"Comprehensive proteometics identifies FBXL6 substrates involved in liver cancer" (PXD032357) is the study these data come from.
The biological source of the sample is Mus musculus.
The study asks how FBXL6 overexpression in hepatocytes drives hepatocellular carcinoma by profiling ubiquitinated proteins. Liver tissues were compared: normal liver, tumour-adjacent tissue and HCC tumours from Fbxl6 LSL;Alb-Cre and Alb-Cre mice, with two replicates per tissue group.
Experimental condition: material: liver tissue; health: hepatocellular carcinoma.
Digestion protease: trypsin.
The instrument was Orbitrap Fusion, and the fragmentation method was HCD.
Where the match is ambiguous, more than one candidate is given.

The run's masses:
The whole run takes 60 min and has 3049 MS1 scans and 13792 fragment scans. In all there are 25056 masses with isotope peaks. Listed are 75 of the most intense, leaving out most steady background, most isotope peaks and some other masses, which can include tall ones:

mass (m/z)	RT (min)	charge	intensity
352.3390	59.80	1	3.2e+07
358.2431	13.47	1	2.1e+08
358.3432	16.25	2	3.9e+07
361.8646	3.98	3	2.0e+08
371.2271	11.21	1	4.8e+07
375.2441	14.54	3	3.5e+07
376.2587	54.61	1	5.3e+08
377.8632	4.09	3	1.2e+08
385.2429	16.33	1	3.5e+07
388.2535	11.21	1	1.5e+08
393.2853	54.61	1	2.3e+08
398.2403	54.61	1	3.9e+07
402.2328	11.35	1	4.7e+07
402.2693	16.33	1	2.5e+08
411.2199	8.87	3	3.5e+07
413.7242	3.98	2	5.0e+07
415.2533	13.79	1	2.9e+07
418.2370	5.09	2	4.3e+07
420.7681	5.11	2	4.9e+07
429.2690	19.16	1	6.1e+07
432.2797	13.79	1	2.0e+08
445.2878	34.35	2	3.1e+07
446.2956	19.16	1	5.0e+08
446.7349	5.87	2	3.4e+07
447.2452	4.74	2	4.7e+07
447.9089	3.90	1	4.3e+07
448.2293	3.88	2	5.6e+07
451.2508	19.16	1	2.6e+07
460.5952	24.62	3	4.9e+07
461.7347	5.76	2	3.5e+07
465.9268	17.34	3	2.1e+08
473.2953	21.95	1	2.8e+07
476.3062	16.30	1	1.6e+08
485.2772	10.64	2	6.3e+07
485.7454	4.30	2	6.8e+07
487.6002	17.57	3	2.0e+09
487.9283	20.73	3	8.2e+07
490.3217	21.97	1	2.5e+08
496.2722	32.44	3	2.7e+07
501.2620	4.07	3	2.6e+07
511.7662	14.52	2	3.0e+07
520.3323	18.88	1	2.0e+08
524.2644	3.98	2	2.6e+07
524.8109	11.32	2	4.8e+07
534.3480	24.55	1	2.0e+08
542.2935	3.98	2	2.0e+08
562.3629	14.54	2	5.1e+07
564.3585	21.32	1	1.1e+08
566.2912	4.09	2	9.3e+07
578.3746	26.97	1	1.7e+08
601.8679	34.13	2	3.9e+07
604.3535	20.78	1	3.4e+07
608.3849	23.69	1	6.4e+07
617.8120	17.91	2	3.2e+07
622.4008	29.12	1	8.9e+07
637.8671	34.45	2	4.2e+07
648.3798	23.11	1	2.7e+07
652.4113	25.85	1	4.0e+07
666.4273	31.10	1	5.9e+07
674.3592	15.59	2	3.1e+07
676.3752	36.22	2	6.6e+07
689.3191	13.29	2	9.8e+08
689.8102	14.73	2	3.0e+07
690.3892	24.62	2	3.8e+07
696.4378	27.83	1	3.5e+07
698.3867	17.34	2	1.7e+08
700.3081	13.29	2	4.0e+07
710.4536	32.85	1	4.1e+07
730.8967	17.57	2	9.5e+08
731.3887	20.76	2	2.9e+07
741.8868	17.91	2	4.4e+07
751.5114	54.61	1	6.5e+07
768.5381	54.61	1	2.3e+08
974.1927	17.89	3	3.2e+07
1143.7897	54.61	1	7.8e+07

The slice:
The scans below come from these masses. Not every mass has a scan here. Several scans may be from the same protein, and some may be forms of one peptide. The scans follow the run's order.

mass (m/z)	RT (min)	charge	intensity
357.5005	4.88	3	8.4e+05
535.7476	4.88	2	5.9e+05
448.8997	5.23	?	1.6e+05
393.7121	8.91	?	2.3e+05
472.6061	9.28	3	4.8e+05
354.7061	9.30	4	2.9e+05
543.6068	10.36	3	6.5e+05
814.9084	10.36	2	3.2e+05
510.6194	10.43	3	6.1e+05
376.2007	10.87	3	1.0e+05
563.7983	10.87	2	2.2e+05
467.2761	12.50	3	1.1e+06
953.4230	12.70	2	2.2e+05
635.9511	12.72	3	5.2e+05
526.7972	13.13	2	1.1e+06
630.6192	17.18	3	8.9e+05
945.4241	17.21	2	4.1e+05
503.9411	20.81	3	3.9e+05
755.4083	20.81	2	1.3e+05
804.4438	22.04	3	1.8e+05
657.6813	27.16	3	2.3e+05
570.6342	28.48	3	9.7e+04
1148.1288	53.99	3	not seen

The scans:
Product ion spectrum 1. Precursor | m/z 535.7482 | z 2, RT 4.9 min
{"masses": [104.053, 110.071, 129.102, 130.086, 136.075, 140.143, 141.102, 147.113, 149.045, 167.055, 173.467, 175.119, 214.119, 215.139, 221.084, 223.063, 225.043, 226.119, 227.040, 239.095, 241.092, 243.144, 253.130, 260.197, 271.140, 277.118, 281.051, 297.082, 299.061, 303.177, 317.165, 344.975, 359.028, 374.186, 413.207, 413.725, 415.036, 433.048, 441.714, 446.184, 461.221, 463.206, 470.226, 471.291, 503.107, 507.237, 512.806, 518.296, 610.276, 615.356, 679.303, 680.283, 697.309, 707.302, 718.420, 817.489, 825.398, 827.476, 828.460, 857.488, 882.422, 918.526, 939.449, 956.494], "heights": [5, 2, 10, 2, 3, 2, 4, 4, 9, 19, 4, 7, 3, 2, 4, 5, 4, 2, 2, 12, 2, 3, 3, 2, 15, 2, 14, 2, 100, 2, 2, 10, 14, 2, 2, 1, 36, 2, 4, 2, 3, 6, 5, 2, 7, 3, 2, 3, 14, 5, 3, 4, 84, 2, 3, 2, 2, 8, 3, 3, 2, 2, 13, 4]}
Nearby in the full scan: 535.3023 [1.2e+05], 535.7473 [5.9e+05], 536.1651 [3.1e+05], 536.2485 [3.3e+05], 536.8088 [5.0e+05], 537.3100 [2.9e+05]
Best hit: MK(gg)SFC(cam)QR (0.99)
Peak identities:
175.119: y1
303.177: y2
463.206: y3
610.276: y4
697.309: y5
939.449: y6
470.226: y6(2+)
374.186: b2
461.221: b3
446.184: y3-17
679.303: y5-18
680.283: y5-17
104.053: Imm-M

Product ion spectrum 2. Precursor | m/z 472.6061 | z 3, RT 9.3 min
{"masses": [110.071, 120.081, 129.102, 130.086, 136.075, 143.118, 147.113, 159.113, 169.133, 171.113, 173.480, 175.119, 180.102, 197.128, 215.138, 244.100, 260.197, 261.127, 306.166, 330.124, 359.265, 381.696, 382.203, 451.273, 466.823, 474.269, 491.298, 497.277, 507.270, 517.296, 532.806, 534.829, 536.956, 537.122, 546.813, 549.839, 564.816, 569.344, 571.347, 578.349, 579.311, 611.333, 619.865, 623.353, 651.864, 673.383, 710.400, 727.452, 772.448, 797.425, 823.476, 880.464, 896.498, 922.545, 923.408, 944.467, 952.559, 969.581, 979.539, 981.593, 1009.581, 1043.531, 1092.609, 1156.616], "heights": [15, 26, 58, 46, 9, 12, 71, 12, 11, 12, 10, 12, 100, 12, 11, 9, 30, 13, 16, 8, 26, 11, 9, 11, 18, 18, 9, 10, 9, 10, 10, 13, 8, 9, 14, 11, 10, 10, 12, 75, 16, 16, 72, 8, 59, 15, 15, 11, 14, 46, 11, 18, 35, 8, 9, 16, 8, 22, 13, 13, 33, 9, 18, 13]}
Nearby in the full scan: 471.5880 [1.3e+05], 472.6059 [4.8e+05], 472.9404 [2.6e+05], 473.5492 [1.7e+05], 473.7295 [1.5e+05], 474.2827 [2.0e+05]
Best hit: IM(ox)SVK(gg)RPDVLK (0.99)
Peak identities:
147.113: y1
260.197: y2
359.265: y3
571.347: y5
727.452: y6
969.581: y7
534.829: y8(2+)
578.349: y9(2+)
651.864: y10(2+)
261.127: b2
1156.616: b9
129.102: y1-18
130.086: y1-17
952.559: y7-17
569.344: y9-18(2+)
619.865: y10-64(2+)
197.128: b2-64
451.273: precursor-64(3+)

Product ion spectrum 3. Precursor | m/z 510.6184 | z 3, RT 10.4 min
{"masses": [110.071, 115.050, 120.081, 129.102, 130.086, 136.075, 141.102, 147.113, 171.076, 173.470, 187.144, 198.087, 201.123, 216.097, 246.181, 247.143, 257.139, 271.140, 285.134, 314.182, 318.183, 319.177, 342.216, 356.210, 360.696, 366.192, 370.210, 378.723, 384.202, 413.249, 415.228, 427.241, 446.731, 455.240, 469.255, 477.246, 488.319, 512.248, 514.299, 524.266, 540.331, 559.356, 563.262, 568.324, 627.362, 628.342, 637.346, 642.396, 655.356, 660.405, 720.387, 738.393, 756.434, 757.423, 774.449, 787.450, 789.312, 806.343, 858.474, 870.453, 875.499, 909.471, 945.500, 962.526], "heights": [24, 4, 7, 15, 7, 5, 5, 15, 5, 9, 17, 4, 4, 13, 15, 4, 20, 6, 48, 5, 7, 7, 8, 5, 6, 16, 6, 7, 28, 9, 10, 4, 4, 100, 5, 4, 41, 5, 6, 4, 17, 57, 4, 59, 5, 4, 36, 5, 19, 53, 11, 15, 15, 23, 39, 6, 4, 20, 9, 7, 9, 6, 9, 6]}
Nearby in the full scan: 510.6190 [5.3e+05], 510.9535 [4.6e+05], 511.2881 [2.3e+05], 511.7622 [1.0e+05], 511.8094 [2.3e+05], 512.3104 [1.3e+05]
Best hit: HFVALSTNTAK(gg)VK (0.99)
Peak identities:
147.113: y1
246.181: y2
488.319: y3
559.356: y4
660.405: y5
774.449: y6
875.499: y7
962.526: y8
285.134: b2
384.202: b3
455.240: b4
568.324: b5
655.356: b6
870.453: b8
129.102: y1-18
130.086: y1-17
642.396: y5-18
756.434: y6-18
757.423: y6-17
378.723: y6-18(2+)
858.474: y7-17
945.500: y8-17
366.192: b3-18
637.346: b6-18
319.177: b6-18(2+)
738.393: b7-18
477.246: b9-18(2+)
257.139: a2
356.210: a3
540.331: a5
627.362: a6
198.087: int. TN-18
201.123: int. LS
216.097: int. TN
247.143: int. FV
314.182: int. AK(gg)
318.183: int. FVA
342.216: int. K(gg)V
413.249: int. AK(gg)V
415.228: int. TAK(gg)
514.299: int. TAK(gg)V
110.071: Imm-H
120.081: Imm-F

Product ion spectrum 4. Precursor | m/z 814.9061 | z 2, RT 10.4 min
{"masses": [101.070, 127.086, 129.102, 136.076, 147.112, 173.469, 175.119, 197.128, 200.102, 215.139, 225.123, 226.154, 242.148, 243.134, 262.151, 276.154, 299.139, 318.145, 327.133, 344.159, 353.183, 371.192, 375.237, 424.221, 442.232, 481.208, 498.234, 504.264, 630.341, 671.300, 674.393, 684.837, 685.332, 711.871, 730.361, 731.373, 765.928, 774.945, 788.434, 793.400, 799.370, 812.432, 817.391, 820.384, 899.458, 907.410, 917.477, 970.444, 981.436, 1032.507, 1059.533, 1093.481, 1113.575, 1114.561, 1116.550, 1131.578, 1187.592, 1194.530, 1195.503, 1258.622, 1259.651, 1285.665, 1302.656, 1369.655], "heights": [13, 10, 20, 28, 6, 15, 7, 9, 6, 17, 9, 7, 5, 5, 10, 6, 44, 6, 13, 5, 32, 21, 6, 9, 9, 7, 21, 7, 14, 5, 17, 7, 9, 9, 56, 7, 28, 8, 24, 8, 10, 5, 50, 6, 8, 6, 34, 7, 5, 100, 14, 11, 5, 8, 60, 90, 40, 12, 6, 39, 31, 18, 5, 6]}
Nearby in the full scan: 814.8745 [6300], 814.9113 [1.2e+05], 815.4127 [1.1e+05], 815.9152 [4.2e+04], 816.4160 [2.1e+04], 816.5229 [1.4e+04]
Best hit: ELQAAGK(gg)SPEDLEK (0.99)
Peak identities:
147.112: y1
276.154: y2
504.264: y4
730.361: y6
817.391: y7
1059.533: y8
1116.550: y9
1187.592: y10
1258.622: y11
243.134: b2
371.192: b3
442.232: b4
812.432: b7
899.458: b8
129.102: y1-18
799.370: y7-18
1369.655: y12-17
684.837: y12-18(2+)
685.332: y12-17(2+)
225.123: b2-18
353.183: b3-18
424.221: b4-18
215.139: a2
200.102: int. AAG
101.070: Imm-Q

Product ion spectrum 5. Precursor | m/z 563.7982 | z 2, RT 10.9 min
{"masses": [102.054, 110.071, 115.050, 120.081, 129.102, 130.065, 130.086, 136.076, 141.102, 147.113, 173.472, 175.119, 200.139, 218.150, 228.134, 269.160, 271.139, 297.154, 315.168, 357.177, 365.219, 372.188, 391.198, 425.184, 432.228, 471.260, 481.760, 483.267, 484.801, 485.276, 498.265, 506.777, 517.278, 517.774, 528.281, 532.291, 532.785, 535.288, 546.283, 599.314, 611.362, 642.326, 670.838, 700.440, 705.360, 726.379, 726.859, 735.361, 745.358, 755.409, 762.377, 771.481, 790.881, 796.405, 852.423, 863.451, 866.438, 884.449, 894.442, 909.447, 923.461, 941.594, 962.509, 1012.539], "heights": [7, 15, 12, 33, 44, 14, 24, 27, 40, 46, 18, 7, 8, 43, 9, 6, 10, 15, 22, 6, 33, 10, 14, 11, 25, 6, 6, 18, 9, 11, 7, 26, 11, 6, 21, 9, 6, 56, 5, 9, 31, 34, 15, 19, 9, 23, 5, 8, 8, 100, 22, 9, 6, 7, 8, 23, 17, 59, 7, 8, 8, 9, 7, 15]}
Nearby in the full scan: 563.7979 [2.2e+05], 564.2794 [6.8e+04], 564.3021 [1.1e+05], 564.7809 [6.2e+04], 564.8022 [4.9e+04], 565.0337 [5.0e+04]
Best hit: K(gg)ELNYFAK (0.99)
Peak identities:
147.113: y1
218.150: y2
365.219: y3
528.281: y4
642.326: y5
755.409: y6
884.449: y7
372.188: b2
485.276: b3
599.314: b4
762.377: b5
909.447: b6
129.102: y1-18
130.086: y1-17
200.139: y2-18
866.438: y7-18
745.358: b5-17
228.134: int. LN
357.177: int. ELN
391.198: int. LNY
425.184: int. NYF
102.054: Imm-E
120.081: Imm-F
136.076: Imm-Y

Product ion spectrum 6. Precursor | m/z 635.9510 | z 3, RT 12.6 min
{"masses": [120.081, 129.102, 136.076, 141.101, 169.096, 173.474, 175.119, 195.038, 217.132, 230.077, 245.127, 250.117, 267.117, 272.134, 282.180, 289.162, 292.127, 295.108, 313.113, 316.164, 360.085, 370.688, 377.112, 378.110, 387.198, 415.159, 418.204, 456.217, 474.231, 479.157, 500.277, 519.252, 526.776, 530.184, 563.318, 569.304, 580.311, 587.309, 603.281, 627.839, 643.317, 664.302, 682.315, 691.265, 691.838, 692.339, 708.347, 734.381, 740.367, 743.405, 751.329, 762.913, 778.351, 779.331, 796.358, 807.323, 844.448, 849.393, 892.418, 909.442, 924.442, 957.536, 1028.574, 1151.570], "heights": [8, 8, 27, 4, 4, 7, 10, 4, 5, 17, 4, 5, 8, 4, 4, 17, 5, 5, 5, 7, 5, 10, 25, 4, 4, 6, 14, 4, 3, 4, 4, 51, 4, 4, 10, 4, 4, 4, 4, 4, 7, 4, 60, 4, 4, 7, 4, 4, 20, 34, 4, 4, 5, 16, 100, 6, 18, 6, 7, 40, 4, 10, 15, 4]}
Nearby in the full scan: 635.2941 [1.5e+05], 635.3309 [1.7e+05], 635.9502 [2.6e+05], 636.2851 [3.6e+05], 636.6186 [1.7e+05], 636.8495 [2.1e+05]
Best hit: DNM(ox)FSGSK(gg)INYTENR (0.99)
Peak identities:
175.119: y1
289.162: y2
418.204: y3
519.252: y4
682.315: y5
796.358: y6
909.442: y7
1151.570: y8
691.838: y11(2+)
230.077: b2
377.112: b3
272.134: y2-17
664.302: y5-18
778.351: y6-18
779.331: y6-17
892.418: y7-17
313.113: b3-64
360.085: b3-17
691.265: b7-64
292.127: int. FSG
387.198: int. GSK(gg)
474.231: int. SGSK(gg)
120.081: Imm-F
136.076: Imm-Y
692.339: y11(2+) 13C

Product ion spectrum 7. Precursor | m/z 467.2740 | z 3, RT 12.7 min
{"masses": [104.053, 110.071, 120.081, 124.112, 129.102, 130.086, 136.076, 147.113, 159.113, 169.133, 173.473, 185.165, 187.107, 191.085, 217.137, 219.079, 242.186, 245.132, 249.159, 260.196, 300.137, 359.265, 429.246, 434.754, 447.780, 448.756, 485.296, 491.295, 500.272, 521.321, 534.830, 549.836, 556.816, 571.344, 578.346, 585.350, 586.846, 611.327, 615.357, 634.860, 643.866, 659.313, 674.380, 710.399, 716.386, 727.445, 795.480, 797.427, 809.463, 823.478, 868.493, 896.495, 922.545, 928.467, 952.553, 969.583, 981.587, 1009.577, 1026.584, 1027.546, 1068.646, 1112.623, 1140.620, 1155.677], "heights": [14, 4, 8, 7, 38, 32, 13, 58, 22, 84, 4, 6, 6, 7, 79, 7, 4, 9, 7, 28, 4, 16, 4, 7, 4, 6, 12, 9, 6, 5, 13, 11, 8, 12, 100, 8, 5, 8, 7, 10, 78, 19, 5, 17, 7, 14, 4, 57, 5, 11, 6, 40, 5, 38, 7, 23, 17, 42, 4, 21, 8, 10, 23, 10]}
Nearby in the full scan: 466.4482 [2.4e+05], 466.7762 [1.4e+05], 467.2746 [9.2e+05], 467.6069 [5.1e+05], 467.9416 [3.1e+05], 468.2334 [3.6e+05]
Relative to scan 2, this peptide measures about 16.00 Da lighter. Shared peaks include scan 2's y1, y2, y3, y5, y6, y7, y8(2+) and y9(2+). Shifted by that mass, divided by the ion's charge: that scan's b2 to 245.132, b9 to 1140.620, y10(2+) to 643.866.
Best hit: IMSVK(gg)RPDVLK (0.99)
Peak identities:
147.113: y1
260.196: y2
359.265: y3
571.344: y5
727.445: y6
969.583: y7
485.296: y7(2+)
1068.646: y8
534.830: y8(2+)
1155.677: y9
578.346: y9(2+)
643.866: y10(2+)
245.132: b2
1140.620: b9
129.102: y1-18
130.086: y1-17
242.186: y2-18
952.553: y7-17
634.860: y10-18(2+)
217.137: a2
1112.623: a9
159.113: int. SV-28
187.107: int. SV
191.085: int. MS-28
219.079: int. MS
429.246: int. SVK(gg)
585.350: int. SVK(gg)R
611.327: int. K(gg)RPD
104.053: Imm-M

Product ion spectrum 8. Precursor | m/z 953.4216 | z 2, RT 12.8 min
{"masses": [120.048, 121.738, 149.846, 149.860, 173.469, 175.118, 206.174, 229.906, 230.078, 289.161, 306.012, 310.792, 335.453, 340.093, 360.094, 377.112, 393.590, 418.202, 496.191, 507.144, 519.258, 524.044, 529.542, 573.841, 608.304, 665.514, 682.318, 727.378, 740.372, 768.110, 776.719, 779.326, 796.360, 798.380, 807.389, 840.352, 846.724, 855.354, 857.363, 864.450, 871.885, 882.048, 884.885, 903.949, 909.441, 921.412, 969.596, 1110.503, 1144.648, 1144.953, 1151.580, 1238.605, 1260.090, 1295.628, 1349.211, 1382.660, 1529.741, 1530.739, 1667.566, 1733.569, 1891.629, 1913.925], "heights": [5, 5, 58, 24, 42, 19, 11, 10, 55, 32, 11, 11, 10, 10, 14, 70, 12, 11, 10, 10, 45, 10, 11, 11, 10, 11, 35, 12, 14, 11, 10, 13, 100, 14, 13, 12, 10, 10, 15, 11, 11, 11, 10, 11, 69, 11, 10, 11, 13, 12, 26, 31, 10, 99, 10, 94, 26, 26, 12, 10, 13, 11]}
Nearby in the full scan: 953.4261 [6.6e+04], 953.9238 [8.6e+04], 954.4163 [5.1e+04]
The same neutral mass as scan 6, at another charge and at about the same time. Shared peaks include that scan's y1, y2, y3, y4, y5, y6, y7 and y8.
Best hit: DNM(ox)FSGSK(gg)INYTENR (0.99)
Peak identities:
175.118: y1
289.161: y2
418.202: y3
519.258: y4
682.318: y5
796.360: y6
909.441: y7
1151.580: y8
1238.605: y9
1295.628: y10
1382.660: y11
1529.741: y12
230.078: b2
377.112: b3
1110.503: b9
779.326: y6-17
857.363: b14-18(2+)
1530.739: y12 13C

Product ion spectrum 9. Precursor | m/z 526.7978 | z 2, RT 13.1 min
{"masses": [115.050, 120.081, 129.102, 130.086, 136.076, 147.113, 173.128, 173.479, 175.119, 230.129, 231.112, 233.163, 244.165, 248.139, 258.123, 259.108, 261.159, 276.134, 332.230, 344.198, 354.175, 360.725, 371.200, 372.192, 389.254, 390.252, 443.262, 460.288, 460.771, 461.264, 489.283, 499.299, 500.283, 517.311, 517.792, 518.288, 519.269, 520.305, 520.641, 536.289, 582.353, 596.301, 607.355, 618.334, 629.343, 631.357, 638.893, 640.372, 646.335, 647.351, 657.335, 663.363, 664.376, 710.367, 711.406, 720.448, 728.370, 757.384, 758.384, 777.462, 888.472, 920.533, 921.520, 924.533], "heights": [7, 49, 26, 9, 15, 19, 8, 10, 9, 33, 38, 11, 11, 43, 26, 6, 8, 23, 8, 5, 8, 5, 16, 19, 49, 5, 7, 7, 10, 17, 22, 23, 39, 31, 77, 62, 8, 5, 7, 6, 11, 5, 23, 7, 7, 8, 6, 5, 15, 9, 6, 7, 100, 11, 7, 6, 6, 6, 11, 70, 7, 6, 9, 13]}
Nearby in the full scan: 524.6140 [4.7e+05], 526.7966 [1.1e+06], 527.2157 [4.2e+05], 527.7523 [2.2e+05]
Best hit: QFLFQK(gg)K (0.99)
Peak identities:
147.113: y1
389.254: y2
517.311: y3
664.376: y4
777.462: y5
924.533: y6
276.134: b2
536.289: b4
129.102: y1-18
130.086: y1-17
499.299: y3-18
500.283: y3-17
647.351: y4-17
258.123: b2-18
259.108: b2-17
372.192: b3-17
519.269: b4-17
646.335: b5-18
888.472: b6-18
248.139: a2
517.792: precursor-18(2+)
518.288: precursor-17(2+)
233.163: int. FL-28
261.159: int. FL
631.357: int. LFQK(gg)
120.081: Imm-F

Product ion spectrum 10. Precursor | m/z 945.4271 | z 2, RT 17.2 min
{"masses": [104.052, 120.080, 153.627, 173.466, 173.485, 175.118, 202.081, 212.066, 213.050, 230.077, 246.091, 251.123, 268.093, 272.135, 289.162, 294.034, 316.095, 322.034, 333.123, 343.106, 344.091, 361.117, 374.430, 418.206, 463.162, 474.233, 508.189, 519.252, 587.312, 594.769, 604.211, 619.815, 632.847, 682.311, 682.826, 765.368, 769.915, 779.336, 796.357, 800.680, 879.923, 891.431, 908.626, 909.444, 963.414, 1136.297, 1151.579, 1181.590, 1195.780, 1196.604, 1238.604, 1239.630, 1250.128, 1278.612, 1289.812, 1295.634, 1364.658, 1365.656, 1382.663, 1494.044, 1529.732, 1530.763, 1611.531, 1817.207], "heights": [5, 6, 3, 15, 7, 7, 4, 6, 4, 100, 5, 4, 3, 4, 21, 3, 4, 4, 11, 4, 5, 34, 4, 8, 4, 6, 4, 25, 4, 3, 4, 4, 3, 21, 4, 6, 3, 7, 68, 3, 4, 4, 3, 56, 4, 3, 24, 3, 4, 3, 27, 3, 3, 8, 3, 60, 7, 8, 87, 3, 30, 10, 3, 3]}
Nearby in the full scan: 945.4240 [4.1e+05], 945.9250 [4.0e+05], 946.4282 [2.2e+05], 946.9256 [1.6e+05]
Compared with scan 8, the neutral mass is about 15.99 Da lighter. Shared peaks include scan 8's y5, y6, y7, y8, y9, y10, y11 and y12. Moved by the same mass: scan 8's b3 to 361.117.
Best hit: DNMFSGSK(gg)INYTENR (0.99)
Peak identities:
175.118: y1
289.162: y2
418.206: y3
519.252: y4
682.311: y5
796.357: y6
909.444: y7
1151.579: y8
1238.604: y9
619.815: y9(2+)
1295.634: y10
1382.663: y11
1529.732: y12
765.368: y12(2+)
230.077: b2
361.117: b3
508.189: b4
272.135: y2-17
779.336: y6-17
891.431: y7-18
1278.612: y10-17
1364.658: y11-18
682.826: y11-18(2+)
212.066: b2-18
213.050: b2-17
343.106: b3-18
344.091: b3-17
202.081: a2
333.123: a3
246.091: int. NM
474.233: int. SGSK(gg)
104.052: Imm-M
120.080: Imm-F
1365.656: y11-18 13C

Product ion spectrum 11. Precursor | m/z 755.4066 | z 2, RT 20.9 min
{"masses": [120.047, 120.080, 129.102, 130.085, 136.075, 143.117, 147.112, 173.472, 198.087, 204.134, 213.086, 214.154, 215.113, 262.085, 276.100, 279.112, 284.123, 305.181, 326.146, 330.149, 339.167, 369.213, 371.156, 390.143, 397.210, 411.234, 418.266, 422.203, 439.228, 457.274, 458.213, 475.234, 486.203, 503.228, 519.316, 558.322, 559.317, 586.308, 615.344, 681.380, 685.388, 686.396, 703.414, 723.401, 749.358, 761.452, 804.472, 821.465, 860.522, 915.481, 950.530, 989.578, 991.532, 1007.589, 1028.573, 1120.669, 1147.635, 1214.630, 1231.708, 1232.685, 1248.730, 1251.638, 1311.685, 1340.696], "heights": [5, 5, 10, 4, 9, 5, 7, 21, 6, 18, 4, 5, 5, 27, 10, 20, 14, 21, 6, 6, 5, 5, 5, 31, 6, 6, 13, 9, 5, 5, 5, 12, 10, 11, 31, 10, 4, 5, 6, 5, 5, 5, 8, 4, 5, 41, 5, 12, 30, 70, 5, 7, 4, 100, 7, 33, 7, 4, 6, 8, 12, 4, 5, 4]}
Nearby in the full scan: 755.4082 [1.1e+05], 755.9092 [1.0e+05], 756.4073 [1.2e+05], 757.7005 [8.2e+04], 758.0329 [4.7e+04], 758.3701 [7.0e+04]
Best hit: GGM(ox)QIFVK(gg)TLTGK (0.99)
Peak identities:
147.112: y1
204.134: y2
305.181: y3
418.266: y4
519.316: y5
761.452: y6
860.522: y7
1007.589: y8
1120.669: y9
1248.730: y10
262.085: b3
390.143: b4
503.228: b5
749.358: b7
129.102: y1-18
130.085: y1-17
989.578: y8-18
1231.708: y10-17
198.087: b3-64
326.146: b4-64
439.228: b5-64
486.203: b5-17
475.234: a5
276.100: int. M(ox)Q
457.274: int. K(gg)TL
558.322: int. K(gg)TLT
120.080: Imm-F

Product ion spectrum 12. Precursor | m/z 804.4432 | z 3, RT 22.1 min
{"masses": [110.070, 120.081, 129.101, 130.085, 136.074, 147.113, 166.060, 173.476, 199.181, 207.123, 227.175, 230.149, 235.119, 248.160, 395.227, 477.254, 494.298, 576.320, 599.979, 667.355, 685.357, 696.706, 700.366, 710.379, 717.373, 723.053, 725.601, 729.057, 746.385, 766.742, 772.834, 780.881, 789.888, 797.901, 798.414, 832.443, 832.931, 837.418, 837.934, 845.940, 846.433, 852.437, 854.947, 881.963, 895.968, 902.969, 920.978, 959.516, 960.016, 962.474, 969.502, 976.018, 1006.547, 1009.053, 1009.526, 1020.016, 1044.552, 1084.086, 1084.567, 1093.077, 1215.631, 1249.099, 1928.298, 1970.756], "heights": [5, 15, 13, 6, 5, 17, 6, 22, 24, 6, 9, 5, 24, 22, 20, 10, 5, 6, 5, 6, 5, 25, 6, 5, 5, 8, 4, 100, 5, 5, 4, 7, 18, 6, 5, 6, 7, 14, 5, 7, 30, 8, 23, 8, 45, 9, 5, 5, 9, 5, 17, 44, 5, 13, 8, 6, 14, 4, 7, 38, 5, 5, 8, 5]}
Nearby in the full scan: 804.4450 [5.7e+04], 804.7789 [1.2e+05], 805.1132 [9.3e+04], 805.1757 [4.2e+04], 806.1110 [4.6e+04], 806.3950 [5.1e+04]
Best hit: LLPHK(gg)VFEGNRPTNSIVFTK (0.99)
Peak identities:
147.113: y1
248.160: y2
395.227: y3
494.298: y4
1006.547: y9
667.355: y12(2+)
854.947: y15(2+)
976.018: y16(2+)
1044.552: y17(2+)
696.706: y17(3+)
1093.077: y18(2+)
729.057: y18(3+)
227.175: b2
902.969: b15(2+)
959.516: b16(2+)
1009.053: b17(2+)
129.101: y1-18
130.085: y1-17
230.149: y2-18
845.940: y15-18(2+)
846.433: y15-17(2+)
1084.086: y18-18(2+)
1084.567: y18-17(2+)
199.181: a2
207.123: int. PH-28
235.119: int. PH
477.254: int. PHK(gg)
576.320: int. PHK(gg)V
852.437: int. PHK(gg)VFE
110.070: Imm-H
120.081: Imm-F
960.016: b16(2+) 13C

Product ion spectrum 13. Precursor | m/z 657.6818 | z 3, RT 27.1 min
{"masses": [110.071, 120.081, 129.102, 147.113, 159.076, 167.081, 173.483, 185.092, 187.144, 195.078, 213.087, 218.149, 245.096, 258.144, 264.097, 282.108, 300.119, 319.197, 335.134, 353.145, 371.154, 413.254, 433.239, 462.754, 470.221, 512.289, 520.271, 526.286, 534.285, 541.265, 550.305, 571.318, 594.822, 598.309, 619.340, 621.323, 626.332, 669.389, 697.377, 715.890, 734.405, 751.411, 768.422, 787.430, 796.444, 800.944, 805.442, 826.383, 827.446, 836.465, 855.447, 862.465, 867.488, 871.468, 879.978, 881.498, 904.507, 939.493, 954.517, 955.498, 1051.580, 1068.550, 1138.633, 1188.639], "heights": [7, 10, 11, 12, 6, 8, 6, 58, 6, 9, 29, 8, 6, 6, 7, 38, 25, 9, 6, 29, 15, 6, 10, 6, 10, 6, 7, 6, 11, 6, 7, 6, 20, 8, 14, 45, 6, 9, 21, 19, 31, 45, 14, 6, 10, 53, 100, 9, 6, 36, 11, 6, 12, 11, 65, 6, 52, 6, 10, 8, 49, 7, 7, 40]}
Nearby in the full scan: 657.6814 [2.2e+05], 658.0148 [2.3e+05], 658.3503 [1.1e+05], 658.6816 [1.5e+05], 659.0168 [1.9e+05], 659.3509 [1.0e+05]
Best hit: DPSAVAK(gg)HFVALSTNTAK (0.99)
Peak identities:
147.113: y1
218.149: y2
319.197: y3
433.239: y4
534.285: y5
621.323: y6
734.405: y7
805.442: y8
904.507: y9
1051.580: y10
526.286: y10(2+)
1188.639: y11
594.822: y11(2+)
715.890: y12(2+)
751.411: y13(2+)
800.944: y14(2+)
836.465: y15(2+)
879.978: y16(2+)
619.340: y17(3+)
213.087: b2
300.119: b3
371.154: b4
470.221: b5
541.265: b6
129.102: y1-18
787.430: y8-18
827.446: y15-18(2+)
871.468: y16-17(2+)
195.078: b2-18
282.108: b3-18
353.145: b4-18
185.092: a2
159.076: int. SA
258.144: int. SAV
598.309: int. AK(gg)HF
110.071: Imm-H
120.081: Imm-F

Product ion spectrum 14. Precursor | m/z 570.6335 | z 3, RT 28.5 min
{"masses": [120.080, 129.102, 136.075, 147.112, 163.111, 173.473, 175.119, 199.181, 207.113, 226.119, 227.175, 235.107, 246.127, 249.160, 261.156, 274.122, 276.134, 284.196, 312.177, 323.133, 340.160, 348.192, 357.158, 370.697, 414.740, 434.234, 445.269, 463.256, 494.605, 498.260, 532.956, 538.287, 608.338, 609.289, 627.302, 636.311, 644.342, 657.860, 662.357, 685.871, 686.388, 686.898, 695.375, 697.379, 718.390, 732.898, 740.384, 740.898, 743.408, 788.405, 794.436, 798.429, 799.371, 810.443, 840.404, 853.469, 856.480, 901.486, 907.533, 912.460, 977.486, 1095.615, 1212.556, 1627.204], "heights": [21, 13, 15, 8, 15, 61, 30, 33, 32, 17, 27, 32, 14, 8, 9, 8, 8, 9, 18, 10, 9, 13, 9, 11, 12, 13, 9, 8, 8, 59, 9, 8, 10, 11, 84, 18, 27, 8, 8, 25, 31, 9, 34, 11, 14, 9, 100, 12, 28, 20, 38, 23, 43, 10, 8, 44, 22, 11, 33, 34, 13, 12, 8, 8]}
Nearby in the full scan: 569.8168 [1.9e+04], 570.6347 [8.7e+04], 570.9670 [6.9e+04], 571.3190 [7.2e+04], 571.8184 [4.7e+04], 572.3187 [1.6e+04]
Best hit: NPQFQK(gg)LLEWHR (0.99)
Peak identities:
175.119: y1
312.177: y2
498.260: y3
627.302: y4
740.384: y5
370.697: y5(2+)
853.469: y6
1095.615: y7
685.871: y9(2+)
798.429: y11(2+)
340.160: b3
609.289: y4-18
740.898: y10-18(2+)
323.133: b3-17
840.404: b6-17
120.080: Imm-F

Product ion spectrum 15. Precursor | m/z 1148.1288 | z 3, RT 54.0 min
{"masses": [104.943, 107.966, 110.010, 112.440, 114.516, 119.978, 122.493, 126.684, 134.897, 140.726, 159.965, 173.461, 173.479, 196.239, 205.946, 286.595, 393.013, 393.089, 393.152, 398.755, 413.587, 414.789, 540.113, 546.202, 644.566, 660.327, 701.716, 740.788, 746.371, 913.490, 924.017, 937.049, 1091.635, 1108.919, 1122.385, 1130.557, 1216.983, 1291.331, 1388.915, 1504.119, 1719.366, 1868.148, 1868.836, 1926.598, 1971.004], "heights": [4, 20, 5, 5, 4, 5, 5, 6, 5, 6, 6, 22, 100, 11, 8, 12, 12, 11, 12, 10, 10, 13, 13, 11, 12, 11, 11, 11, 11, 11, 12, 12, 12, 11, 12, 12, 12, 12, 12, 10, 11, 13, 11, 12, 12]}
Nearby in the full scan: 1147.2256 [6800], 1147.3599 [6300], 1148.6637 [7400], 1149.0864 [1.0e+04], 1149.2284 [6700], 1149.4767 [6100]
Best hit: unknown

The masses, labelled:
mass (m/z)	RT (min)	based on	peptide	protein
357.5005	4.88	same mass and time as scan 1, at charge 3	MK(gg)SFC(cam)QR	Gpi
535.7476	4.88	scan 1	MK(gg)SFC(cam)QR	Gpi
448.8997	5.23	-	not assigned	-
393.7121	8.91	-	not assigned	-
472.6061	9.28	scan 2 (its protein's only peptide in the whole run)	IM(ox)SVK(gg)RPDVLK	Nedd4l (rests on one peptide)
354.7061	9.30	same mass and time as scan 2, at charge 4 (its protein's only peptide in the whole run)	IM(ox)SVK(gg)RPDVLK	Nedd4l (rests on one peptide)
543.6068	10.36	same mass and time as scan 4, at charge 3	ELQAAGK(gg)SPEDLEK	Gpi
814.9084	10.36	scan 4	ELQAAGK(gg)SPEDLEK	Gpi
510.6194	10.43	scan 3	HFVALSTNTAK(gg)VK	Gpi
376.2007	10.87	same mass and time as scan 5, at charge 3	K(gg)ELNYFAK	Pgk1
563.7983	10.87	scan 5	K(gg)ELNYFAK	Pgk1
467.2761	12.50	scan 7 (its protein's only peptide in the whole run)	IMSVK(gg)RPDVLK	Nedd4l (rests on one peptide)
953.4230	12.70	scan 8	DNM(ox)FSGSK(gg)INYTENR	Gpi
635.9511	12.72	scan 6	DNM(ox)FSGSK(gg)INYTENR	Gpi
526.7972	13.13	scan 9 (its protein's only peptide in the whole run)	QFLFQK(gg)K	Uba2 (rests on one peptide)
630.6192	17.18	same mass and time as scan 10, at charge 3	DNMFSGSK(gg)INYTENR	Gpi
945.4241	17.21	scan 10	DNMFSGSK(gg)INYTENR	Gpi
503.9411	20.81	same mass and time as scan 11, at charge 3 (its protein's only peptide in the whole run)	GGM(ox)QIFVK(gg)TLTGK	Ubc (or a close relative) (rests on one peptide)
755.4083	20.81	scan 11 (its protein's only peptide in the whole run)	GGM(ox)QIFVK(gg)TLTGK	Ubc (or a close relative) (rests on one peptide)
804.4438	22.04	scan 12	LLPHK(gg)VFEGNRPTNSIVFTK	Gpi
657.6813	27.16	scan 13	DPSAVAK(gg)HFVALSTNTAK	Gpi
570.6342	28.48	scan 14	NPQFQK(gg)LLEWHR	Gpi
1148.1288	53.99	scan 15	not assigned	-

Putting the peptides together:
- Scans 1, 3, 4, 6, 8, 10, 12, 13 and 14: 7 peptides of Glucose-6-phosphate isomerase (Gpi, P06745). These scans cover residues 7-18, 82-96, 129-135, 235-254 and 448-481 of its 558 residues.